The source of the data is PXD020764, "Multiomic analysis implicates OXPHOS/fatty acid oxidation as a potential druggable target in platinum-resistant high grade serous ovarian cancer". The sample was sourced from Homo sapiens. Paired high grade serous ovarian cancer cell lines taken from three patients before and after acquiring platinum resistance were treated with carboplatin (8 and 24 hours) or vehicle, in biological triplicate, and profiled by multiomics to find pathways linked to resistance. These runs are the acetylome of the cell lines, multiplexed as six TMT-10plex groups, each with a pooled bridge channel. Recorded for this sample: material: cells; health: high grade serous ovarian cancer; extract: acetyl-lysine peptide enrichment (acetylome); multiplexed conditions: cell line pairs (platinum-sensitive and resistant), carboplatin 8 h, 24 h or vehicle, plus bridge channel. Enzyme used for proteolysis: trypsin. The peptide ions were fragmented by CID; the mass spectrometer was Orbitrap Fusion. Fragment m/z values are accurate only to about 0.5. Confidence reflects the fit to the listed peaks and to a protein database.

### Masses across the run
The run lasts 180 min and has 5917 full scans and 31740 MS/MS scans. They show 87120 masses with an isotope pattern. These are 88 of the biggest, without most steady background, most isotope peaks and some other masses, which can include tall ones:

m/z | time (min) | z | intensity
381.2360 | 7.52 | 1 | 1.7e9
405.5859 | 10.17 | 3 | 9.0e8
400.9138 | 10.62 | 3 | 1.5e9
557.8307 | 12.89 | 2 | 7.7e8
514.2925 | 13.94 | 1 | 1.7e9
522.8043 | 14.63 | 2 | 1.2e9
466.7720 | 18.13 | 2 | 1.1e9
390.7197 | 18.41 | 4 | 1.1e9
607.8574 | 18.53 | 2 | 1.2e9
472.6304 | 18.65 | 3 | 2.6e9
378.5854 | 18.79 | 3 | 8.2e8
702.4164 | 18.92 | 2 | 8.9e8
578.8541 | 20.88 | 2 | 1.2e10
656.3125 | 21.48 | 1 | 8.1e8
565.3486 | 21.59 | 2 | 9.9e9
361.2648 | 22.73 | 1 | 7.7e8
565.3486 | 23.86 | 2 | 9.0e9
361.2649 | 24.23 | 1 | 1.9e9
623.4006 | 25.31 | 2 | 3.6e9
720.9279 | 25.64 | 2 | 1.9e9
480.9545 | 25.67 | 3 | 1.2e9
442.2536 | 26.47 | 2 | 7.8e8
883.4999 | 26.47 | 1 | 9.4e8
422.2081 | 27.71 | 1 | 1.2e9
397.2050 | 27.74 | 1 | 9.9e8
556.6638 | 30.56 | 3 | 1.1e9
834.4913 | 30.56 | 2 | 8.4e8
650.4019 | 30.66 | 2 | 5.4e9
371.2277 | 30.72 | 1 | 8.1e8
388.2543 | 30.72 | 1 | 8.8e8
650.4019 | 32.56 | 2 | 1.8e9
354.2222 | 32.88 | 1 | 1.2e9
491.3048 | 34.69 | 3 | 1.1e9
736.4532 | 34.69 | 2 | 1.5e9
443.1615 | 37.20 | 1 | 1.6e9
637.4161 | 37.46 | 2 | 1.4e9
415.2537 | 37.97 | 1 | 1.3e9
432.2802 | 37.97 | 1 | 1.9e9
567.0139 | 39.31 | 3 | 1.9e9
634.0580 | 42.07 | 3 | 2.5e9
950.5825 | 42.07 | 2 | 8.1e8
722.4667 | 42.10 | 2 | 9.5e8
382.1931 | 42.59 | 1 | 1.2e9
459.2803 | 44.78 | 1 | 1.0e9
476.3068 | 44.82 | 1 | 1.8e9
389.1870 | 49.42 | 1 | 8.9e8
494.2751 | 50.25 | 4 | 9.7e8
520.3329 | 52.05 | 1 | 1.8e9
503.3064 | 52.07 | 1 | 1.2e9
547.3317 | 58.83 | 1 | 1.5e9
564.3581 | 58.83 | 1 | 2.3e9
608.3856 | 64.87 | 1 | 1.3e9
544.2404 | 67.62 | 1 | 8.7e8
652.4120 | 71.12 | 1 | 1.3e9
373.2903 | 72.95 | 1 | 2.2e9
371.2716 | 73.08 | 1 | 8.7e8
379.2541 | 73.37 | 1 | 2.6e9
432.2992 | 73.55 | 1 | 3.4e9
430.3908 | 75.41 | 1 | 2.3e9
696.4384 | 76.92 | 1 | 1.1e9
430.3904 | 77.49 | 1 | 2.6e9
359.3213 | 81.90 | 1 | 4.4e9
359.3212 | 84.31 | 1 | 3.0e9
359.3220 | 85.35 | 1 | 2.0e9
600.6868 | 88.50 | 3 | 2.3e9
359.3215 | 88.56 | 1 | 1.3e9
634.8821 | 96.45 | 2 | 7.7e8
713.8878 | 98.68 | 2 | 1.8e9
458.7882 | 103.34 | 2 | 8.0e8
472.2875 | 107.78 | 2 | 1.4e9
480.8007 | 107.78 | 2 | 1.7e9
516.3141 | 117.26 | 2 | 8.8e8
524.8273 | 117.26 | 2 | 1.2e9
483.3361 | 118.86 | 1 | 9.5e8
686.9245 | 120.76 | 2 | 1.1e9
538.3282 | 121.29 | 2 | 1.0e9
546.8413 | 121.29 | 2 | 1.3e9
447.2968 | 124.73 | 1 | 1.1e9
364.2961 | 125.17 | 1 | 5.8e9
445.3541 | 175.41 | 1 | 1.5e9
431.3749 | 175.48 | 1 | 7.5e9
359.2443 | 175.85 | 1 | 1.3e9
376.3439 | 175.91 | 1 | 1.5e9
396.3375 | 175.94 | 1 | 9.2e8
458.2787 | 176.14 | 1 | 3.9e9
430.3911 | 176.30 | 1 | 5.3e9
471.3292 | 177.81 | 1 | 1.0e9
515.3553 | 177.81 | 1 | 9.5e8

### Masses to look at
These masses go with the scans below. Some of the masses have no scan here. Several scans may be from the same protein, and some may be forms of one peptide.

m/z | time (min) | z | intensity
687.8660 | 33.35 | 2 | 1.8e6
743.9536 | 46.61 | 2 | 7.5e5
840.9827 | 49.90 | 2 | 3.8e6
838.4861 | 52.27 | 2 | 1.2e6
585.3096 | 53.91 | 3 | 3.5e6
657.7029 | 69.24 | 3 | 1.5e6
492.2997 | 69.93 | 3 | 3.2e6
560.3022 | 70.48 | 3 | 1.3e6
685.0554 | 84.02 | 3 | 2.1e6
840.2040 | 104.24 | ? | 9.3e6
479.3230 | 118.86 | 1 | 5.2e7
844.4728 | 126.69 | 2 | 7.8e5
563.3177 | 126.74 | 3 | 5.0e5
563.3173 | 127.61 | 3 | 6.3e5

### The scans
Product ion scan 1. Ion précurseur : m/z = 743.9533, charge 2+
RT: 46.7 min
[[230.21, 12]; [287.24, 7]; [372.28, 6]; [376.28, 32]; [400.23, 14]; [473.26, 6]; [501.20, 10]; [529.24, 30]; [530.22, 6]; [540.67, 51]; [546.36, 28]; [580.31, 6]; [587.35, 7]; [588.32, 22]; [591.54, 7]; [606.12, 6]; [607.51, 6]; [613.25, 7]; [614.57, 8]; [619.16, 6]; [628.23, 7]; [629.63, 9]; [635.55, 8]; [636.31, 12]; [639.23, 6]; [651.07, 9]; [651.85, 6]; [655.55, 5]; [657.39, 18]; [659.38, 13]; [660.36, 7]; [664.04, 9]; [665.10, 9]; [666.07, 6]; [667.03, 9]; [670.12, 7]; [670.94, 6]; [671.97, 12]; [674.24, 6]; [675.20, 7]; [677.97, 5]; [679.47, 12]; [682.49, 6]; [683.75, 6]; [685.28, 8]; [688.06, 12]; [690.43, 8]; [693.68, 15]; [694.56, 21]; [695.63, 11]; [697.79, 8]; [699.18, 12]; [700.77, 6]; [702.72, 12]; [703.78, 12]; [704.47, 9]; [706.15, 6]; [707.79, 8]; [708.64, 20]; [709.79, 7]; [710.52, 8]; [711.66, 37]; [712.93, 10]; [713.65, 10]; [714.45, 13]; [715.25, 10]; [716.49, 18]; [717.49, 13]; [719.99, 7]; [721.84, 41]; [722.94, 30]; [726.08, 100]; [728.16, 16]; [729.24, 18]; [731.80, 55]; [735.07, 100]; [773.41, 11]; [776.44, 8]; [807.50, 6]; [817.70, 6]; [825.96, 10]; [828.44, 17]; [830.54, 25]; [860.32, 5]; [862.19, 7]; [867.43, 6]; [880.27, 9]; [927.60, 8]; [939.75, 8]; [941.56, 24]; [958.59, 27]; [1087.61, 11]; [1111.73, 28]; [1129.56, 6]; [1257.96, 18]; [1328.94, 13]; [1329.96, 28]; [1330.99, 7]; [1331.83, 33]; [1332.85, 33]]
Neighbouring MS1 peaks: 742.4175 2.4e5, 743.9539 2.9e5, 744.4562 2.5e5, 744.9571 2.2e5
Rank 1: (tmt)-GLEQGNLK(ac)K(tmt) - near certain
Fragment ions: 735.07 [p-H2O²⁺], 376.28 [y1], 529.24 [b3], 546.36 [y2], 1111.73 [b8], 958.59 [y6], 830.54 [y5], 941.56 [b7], 657.39 [b4], 828.44 [b6], 400.23 [b2], 659.38 [y3], 714.45 [b5], 1087.61 [y7], 773.41 [y4], 287.24 [b1], 660.36 [y3 isotope], 530.22 [b3 isotope], 372.28 [a2]

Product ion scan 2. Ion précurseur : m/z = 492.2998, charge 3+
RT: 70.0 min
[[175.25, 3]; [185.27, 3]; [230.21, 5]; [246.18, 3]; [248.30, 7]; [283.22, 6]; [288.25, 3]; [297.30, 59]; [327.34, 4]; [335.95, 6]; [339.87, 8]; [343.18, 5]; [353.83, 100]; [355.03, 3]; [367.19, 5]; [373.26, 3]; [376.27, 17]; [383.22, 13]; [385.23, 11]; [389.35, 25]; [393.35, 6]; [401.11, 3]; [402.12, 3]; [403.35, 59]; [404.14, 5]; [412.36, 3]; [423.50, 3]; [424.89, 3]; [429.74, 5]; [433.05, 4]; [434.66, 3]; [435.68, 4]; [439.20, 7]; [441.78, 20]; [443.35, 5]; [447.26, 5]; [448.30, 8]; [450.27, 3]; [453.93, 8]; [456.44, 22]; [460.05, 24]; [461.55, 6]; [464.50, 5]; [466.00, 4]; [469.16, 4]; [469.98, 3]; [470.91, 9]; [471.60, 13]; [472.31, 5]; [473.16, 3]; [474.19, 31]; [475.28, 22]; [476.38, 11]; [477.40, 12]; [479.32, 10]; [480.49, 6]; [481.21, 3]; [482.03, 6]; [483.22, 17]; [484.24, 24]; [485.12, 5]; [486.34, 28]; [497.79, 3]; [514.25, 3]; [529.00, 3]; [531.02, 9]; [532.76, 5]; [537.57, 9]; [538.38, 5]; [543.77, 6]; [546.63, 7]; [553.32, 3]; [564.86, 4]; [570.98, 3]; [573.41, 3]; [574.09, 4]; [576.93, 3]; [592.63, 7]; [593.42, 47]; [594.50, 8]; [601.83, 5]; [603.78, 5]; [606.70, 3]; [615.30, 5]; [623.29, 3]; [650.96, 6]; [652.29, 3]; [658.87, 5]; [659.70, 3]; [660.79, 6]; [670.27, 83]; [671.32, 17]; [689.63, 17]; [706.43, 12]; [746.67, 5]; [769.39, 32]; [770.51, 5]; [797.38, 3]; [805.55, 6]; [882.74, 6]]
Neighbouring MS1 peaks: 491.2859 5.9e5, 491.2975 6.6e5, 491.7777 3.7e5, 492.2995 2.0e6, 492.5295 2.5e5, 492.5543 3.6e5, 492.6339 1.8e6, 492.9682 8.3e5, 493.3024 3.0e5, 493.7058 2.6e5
Rank 1: (tmt)-LLHLVWTHAR - near certain
Fragment ions: 353.83 [b4²⁺], 670.27 [y5], 297.30 [b3²⁺], 403.35 [b5²⁺], 593.42 [b3], 769.39 [y6], 486.34 [p-H2O³⁺], 484.24 [y4], 456.44 [b2], 441.78 [y7²⁺], 671.32 [y5 isotope], 376.27 [y6-H2O²⁺], 383.22 [y3], 706.43 [b4], 385.23 [y6²⁺], 594.50 [b3 isotope], 805.55 [b5], 485.12 [y4 isotope], 770.51 [y6 isotope], 343.18 [b1], 246.18 [y2]

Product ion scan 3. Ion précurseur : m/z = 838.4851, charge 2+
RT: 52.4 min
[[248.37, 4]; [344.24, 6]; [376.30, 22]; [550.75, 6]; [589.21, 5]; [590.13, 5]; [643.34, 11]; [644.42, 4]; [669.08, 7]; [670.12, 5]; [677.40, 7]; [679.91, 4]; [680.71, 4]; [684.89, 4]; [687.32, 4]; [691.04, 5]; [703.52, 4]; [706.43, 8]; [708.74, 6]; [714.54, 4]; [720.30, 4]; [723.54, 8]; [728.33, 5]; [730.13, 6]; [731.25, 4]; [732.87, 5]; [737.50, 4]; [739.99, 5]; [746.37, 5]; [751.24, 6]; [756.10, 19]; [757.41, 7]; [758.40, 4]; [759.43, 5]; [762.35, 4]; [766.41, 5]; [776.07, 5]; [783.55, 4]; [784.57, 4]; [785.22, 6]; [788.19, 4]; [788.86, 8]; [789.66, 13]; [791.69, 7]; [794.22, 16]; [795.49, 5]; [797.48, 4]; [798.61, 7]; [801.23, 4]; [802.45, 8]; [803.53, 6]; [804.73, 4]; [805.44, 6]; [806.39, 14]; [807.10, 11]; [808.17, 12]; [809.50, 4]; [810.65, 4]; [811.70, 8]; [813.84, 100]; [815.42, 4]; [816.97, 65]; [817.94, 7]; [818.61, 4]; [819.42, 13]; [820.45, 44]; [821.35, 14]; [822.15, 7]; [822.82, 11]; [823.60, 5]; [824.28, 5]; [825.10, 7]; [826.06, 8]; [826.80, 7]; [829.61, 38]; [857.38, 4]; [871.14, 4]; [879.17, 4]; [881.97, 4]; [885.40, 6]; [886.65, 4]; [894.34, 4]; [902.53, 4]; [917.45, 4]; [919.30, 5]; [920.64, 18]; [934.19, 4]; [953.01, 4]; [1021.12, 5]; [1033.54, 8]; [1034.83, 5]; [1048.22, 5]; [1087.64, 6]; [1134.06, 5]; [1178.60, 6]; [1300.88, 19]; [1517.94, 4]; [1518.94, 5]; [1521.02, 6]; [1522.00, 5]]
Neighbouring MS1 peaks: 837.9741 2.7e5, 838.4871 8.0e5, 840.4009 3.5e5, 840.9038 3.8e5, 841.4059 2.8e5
Rank 1: (tmt)-ENK(ac)ITITNDK(tmt) - very likely
Fragment ions: 829.61 [p-H2O²⁺], 376.30 [y1], 1300.88 [b9 or y9-NH3], 920.64 [y6], 819.42 [y5], 643.34 [b3], 802.45 [y5-NH3], 1033.54 [y7], 706.43 [y4], 644.42 [b3 isotope], 857.38 [b5], 902.53 [y6-H2O]

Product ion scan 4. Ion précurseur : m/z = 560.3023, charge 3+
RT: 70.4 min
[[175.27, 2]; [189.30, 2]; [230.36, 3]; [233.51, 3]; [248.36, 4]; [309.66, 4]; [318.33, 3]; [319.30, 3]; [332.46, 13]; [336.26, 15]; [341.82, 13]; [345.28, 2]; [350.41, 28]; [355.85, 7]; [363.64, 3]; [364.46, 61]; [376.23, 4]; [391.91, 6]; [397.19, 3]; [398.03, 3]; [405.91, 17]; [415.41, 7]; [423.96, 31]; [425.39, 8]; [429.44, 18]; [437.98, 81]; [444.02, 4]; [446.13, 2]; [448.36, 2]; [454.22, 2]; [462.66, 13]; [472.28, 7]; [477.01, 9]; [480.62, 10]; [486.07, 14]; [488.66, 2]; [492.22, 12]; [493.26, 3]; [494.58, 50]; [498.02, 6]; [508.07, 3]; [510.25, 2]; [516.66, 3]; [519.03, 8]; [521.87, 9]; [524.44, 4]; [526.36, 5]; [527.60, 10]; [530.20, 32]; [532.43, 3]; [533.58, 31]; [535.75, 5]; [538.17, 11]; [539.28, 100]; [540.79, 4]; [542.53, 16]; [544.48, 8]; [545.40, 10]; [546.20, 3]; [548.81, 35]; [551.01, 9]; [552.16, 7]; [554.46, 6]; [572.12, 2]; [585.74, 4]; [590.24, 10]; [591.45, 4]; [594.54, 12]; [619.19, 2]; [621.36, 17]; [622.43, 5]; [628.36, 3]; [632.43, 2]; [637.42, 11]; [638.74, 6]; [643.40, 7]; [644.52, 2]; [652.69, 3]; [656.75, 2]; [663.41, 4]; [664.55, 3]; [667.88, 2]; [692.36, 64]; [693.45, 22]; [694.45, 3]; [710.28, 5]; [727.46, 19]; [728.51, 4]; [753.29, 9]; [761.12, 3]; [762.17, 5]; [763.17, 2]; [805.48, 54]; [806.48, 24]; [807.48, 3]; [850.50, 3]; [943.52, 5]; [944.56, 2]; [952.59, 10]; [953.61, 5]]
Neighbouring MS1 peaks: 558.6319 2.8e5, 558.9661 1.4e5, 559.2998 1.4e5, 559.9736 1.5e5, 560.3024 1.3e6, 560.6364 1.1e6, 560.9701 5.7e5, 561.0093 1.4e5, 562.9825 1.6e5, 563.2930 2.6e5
Rank 1: (tmt)-M(ox)VNHFIAEFK(ac)R - near certain
Fragment ions: 437.98 [b5²⁺], 692.36 [y5], 364.46 [b4²⁺], 805.48 [y6], 494.58 [b6²⁺], 530.20 [b7²⁺], 806.48 [y6 isotope], 693.45 [y5 isotope], 727.46 [b4], 621.36 [y4], 492.22 [y3], 594.54 [b8²⁺], 952.59 [y7], 590.24 [b3], 545.40 [y8²⁺], 753.29 [b10²⁺], 477.01 [y7²⁺], 622.43 [y4 isotope], 953.61 [y7 isotope], 728.51 [b4 isotope], 493.26 [y3 isotope], 345.28 [y2], 667.88 [b9²⁺]

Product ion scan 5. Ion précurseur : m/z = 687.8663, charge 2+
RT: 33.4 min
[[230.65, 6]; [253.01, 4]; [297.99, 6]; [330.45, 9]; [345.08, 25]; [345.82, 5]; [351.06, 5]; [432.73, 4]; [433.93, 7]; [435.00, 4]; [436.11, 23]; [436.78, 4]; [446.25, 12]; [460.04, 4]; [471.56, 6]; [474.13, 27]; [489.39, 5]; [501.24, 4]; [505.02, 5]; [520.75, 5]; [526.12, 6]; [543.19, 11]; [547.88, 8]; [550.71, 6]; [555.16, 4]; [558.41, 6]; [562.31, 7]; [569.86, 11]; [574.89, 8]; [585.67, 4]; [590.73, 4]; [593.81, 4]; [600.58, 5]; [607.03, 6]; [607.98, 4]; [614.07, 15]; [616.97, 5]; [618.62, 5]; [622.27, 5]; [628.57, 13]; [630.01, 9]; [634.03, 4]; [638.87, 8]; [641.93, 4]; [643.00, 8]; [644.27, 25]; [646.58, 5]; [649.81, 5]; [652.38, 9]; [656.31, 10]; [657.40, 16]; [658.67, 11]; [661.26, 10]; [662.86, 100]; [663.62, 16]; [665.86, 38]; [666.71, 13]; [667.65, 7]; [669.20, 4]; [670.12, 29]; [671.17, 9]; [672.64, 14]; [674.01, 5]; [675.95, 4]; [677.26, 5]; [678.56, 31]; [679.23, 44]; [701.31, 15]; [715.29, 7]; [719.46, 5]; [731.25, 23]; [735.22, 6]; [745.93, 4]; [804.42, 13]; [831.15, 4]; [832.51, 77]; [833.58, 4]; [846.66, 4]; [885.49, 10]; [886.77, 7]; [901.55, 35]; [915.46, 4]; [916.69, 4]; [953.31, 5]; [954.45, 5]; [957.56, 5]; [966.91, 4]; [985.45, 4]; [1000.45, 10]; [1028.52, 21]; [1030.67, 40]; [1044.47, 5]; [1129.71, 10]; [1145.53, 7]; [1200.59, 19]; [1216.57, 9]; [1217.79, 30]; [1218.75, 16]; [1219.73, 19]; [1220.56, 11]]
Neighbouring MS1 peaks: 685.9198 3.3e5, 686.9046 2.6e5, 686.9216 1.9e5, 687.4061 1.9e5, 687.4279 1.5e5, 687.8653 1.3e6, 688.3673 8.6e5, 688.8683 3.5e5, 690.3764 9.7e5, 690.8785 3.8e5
Rank 1: (tmt)-DEK(ac)GMPVTAR - near certain
Fragment ions: 832.51 [b5], 679.23 [p-H2O²⁺], 1030.67 [y9], 901.55 [y8], 474.13 [b2], 345.08 [b1], 644.27 [b3], 731.25 [y7], 1028.52 [b7], 1200.59 [b9], 657.40 [y6-NH3], 701.31 [b4], 804.42 [a5], 446.25 [y4 or a2], 543.19 [y5], 1129.71 [b8], 656.31 [y6-H2O], 833.58 [b5 isotope]

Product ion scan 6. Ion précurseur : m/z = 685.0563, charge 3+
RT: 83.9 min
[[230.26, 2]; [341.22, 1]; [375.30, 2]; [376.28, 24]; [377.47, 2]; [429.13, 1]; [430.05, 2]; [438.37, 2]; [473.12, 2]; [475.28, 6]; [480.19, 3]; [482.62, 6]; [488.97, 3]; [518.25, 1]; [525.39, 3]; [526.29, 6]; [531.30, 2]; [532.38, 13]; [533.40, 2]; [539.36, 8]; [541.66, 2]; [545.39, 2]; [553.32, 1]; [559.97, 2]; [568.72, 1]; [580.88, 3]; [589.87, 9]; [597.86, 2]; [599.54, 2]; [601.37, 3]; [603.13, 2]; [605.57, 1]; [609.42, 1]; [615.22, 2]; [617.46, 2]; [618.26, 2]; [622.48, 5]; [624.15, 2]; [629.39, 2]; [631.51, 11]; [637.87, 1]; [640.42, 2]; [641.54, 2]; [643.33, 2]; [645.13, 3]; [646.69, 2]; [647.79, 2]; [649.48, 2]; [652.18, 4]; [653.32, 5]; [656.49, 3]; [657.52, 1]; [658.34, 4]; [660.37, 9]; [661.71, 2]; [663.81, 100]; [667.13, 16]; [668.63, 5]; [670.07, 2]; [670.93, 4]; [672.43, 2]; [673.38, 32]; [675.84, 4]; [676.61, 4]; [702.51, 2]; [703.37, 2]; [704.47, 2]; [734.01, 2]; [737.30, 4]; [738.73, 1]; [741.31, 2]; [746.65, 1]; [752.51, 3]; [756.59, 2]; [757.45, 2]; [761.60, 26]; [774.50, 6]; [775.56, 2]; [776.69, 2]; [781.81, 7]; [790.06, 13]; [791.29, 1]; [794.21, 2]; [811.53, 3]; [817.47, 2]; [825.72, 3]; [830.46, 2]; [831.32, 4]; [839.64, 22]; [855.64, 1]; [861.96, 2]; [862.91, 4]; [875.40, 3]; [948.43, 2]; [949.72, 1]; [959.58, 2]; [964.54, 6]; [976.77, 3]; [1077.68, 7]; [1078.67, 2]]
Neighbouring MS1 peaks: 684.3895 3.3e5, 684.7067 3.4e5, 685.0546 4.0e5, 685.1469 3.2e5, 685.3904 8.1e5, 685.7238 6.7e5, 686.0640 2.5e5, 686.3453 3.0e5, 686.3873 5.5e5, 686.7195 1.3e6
Rank 1: (tmt)-FC(cam)SLGK(ac)ITTNQGVK(tmt) - near certain
Fragment ions: 761.60 [b11²⁺], 376.28 [y1], 839.64 [b13²⁺], 532.38 [y3], 790.06 [b12²⁺], 631.51 [b9-H2O²⁺], 589.87 [b8²⁺], 660.37 [y4], 539.36 [b7²⁺], 1077.68 [b7], 774.50 [y5], 475.28 [y2], 964.54 [b6], 737.30 [b4], 488.97 [y7²⁺], 1078.67 [b7 isotope], 377.47 [y1 isotope], 545.39 [y8²⁺], 775.56 [y5 isotope], 533.40 [y3 isotope]

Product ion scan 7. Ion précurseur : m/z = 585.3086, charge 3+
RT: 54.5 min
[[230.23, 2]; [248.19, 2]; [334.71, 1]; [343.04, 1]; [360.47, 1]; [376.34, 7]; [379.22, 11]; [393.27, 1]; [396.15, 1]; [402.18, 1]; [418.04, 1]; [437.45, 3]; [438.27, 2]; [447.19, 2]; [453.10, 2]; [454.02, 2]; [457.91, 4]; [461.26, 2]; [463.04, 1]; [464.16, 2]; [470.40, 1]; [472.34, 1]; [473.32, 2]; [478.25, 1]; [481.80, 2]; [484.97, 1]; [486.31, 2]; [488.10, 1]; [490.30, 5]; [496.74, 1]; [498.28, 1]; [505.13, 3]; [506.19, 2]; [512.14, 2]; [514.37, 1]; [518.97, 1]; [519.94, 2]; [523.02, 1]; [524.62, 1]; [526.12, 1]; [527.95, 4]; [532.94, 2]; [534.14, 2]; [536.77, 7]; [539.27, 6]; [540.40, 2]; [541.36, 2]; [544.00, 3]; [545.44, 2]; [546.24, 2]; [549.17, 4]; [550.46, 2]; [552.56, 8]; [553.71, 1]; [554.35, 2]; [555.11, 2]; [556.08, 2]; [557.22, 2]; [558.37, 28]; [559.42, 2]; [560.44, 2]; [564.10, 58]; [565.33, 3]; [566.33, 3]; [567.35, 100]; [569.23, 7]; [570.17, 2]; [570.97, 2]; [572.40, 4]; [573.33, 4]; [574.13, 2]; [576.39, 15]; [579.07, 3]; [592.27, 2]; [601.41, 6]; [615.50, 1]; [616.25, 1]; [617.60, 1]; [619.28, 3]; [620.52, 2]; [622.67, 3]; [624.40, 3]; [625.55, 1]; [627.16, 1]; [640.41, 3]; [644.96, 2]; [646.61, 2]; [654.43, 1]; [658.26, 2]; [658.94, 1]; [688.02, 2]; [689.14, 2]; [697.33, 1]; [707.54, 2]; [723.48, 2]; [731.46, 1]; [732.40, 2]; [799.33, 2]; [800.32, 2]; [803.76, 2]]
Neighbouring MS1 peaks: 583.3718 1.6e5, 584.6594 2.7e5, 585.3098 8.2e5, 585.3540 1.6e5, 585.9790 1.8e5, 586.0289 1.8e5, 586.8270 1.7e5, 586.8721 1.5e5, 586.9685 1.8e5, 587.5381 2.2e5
Rank 1: unidentified

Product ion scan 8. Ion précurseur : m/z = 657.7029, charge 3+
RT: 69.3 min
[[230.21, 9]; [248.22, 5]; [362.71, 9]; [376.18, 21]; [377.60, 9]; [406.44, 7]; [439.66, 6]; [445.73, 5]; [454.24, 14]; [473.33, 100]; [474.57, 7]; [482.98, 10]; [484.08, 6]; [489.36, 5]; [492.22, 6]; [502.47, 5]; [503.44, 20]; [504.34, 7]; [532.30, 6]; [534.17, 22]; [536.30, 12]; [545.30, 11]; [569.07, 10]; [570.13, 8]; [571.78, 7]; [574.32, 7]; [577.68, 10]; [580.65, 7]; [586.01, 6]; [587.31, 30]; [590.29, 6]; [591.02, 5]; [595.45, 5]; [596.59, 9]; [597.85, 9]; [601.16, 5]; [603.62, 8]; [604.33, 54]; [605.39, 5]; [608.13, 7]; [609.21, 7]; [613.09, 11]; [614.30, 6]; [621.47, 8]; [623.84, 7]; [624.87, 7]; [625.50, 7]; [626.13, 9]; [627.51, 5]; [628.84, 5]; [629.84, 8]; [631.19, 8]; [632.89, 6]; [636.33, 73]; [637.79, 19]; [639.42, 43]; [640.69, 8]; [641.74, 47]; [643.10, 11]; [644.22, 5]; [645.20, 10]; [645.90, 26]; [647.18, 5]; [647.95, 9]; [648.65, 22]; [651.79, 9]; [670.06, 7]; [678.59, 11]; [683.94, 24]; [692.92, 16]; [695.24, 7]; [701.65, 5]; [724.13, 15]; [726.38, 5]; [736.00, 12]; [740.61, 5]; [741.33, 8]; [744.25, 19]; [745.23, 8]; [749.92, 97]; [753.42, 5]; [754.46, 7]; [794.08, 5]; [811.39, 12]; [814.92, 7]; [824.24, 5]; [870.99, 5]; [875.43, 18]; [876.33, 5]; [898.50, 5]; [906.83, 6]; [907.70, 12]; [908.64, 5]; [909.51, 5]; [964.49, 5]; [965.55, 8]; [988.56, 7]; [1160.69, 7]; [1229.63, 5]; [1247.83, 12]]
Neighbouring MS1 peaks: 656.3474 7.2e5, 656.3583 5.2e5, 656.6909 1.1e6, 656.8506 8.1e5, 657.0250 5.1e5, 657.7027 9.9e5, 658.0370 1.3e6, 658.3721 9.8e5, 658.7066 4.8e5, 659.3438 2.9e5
Rank 1: (tmt)-LC(cam)AGIMITASHNPK(tmt) - near certain
Fragment ions: 473.33 [y2], 749.92 [b12²⁺], 587.31 [y3], 683.94 [b11-H2O²⁺], 376.18 [y1], 744.25 [b5], 875.43 [b6], 692.92 [b11²⁺], 724.13 [y4], 811.39 [y5], 536.30 [b8-H2O²⁺], 545.30 [b8²⁺], 362.71 [y4²⁺], 651.79 [p-H2O³⁺], 745.23 [b5 isotope], 631.19 [b4], 814.92 [y13²⁺], 988.56 [b7], 1160.69 [b9], 574.32 [b3], 492.22 [y7²⁺], 876.33 [b6 isotope]

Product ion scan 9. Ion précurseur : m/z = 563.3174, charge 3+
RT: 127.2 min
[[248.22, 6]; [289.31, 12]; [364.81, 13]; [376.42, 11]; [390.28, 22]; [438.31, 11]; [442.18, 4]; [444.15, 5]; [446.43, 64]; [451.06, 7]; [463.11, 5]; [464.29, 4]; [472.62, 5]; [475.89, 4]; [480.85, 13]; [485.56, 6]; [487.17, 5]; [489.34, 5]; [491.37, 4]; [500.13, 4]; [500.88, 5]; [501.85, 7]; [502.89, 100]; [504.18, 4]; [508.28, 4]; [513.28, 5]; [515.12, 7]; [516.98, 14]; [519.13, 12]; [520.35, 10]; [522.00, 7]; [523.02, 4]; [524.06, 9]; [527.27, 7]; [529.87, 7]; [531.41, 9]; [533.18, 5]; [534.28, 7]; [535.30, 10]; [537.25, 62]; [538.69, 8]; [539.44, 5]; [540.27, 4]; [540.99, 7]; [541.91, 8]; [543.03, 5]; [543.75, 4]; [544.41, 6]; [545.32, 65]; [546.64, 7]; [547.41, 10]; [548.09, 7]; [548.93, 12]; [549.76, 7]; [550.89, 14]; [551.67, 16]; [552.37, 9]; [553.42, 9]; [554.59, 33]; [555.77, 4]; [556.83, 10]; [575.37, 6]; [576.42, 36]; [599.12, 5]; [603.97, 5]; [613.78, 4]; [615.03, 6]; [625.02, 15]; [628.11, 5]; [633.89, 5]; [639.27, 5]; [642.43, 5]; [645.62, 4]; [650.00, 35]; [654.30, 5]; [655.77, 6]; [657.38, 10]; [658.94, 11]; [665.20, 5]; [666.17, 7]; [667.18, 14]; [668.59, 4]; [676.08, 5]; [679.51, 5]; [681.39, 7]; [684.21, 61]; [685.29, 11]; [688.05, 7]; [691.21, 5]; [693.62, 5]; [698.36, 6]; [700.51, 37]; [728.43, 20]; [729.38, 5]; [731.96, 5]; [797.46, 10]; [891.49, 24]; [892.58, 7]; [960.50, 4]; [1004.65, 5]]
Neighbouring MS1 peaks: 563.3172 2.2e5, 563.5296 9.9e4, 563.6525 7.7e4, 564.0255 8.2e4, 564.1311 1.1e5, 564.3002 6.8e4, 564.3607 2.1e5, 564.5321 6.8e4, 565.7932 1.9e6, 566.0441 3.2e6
Rank 1: (tmt)-AVGSIAYLFFTNR - near certain
Fragment ions: 502.89 [b8²⁺], 446.43 [b7²⁺], 537.25 [y4], 684.21 [y5], 700.51 [b11²⁺], 576.42 [b9²⁺], 650.00 [b10²⁺], 891.49 [b7], 390.28 [y3], 728.43 [b6], 480.85 [y7²⁺], 364.81 [b6²⁺], 289.31 [y2], 685.29 [y5 isotope], 657.38 [b5], 797.46 [y6], 892.58 [b7 isotope], 544.41 [b4], 729.38 [b6 isotope], 1004.65 [b8], 960.50 [y7]

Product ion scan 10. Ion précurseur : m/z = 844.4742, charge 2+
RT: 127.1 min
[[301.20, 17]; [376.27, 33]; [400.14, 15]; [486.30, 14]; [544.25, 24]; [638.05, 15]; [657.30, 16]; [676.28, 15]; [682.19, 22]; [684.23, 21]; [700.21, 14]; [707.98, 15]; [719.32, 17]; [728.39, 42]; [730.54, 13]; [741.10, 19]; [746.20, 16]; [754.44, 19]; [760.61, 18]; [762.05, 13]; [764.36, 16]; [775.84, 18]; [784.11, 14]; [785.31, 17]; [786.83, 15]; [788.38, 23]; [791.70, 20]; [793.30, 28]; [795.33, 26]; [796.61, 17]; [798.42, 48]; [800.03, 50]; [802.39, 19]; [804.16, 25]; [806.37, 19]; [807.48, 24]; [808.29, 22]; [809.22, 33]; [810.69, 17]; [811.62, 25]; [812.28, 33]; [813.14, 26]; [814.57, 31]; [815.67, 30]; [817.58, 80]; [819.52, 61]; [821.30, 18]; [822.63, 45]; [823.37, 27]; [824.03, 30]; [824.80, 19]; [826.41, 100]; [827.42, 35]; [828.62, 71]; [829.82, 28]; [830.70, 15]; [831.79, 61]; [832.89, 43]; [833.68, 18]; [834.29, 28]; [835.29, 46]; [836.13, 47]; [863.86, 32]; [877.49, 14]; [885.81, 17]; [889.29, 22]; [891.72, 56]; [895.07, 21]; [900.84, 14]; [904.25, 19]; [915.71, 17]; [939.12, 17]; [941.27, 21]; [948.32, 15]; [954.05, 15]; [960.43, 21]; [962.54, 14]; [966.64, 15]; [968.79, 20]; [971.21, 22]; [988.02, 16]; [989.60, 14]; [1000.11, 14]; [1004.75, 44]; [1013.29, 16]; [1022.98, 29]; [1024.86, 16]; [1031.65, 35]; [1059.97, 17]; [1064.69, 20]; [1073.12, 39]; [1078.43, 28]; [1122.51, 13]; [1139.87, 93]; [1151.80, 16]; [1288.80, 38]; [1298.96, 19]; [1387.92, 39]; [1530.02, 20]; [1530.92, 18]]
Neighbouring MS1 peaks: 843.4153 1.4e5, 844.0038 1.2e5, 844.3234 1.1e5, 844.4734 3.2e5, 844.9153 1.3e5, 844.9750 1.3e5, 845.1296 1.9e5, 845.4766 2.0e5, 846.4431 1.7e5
Rank 1: (tmt)-AVGSIAYLFFTNR - very likely
Fragment ions: 891.72 [b7], 835.29 [p-H2O²⁺], 1004.75 [b8], 1387.92 [y12], 1288.80 [y11], 1031.65 [y8], 1298.96 [b10], 301.20 [b1], 1151.80 [b9]

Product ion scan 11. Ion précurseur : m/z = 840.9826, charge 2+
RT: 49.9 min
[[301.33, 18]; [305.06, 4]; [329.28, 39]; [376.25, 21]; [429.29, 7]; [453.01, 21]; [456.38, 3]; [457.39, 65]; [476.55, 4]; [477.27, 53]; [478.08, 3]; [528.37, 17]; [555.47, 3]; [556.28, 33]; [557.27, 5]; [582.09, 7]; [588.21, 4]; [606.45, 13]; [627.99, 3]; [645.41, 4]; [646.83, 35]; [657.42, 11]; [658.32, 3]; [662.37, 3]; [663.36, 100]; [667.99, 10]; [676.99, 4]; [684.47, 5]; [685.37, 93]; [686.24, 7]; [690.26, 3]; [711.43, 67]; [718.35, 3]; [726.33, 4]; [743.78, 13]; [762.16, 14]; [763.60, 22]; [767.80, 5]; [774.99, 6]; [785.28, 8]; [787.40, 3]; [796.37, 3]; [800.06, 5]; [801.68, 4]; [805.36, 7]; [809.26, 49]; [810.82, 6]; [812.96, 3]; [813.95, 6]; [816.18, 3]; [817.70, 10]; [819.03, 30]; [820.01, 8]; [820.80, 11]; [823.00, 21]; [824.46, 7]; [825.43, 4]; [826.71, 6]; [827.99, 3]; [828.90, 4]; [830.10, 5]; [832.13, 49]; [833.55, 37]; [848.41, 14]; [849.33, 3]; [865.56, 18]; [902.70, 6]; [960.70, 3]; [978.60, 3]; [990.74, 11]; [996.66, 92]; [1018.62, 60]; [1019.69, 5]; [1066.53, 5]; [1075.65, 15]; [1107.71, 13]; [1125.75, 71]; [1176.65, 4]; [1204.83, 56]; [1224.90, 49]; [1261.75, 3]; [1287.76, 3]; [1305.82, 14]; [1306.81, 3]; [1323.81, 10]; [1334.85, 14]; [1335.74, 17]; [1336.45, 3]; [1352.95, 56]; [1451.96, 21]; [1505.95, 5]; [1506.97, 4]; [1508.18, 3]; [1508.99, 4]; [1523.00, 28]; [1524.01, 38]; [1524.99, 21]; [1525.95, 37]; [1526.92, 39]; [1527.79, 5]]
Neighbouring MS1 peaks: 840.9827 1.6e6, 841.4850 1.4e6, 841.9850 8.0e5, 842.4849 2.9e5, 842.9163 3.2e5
Rank 1: (tmt)-VQVEYK(ac)GETK(tmt) - near certain
Fragment ions: 663.36 [y4], 685.37 [b4], 996.66 [y6], 1125.75 [y7], 457.39 [b2], 1018.62 [b6], 1204.83 [b8], 1352.95 [y9], 477.27 [y2], 1224.90 [y8], 832.13 [p-H2O²⁺], 329.28 [b1], 833.55 [y5], 556.28 [b3], 376.25 [y1], 301.33 [a1], 1335.74 [y9-NH3], 528.37 [a3], 1075.65 [b7], 1334.85 [y9-H2O], 1305.82 [b9], 848.41 [b5], 606.45 [y3], 1107.71 [y7-H2O], 657.42 [a4], 667.99 [y9-H2O²⁺], 429.29 [a2], 686.24 [b4 isotope], 1019.69 [b6 isotope], 557.27 [b3 isotope], 645.41 [y4-H2O], 1176.65 [a8], 676.99 [y9²⁺], 1287.76 [b9-H2O], 849.33 [b5 isotope], 478.08 [y2 isotope], 978.60 [y6-H2O], 1306.81 [b9 isotope]

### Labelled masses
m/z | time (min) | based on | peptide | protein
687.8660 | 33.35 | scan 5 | (tmt)-DEK(ac)GMPVTAR | PRDX6
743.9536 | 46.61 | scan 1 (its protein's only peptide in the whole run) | (tmt)-GLEQGNLK(ac)K(tmt) | USP16 (rests on one peptide)
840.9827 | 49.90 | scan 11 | (tmt)-VQVEYK(ac)GETK(tmt) | HSPA8 (or a close relative)
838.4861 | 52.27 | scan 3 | (tmt)-ENK(ac)ITITNDK(tmt) | HSPA8 (or a close relative)
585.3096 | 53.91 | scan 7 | no label | -
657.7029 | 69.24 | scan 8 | (tmt)-LC(cam)AGIMITASHNPK(tmt) | PGM2
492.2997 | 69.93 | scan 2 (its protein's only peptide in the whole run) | (tmt)-LLHLVWTHAR | USP22 (rests on one peptide)
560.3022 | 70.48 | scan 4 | (tmt)-M(ox)VNHFIAEFK(ac)R | HSPA8
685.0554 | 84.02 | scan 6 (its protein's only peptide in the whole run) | (tmt)-FC(cam)SLGK(ac)ITTNQGVK(tmt) | USP1 (rests on one peptide)
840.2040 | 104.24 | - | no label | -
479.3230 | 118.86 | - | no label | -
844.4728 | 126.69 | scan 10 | (tmt)-AVGSIAYLFFTNR | LDLR
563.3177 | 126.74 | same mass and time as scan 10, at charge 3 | (tmt)-AVGSIAYLFFTNR | LDLR
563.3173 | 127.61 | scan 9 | (tmt)-AVGSIAYLFFTNR | LDLR

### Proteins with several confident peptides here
- Scans 3, 4 and 11: 3 peptides of Heat shock cognate 71 kDa protein (HSPA8, P11142). These scans cover residues 103-112, 237-247 and 498-507 of its 646 residues. 2 of the peptides could also come from a close relative.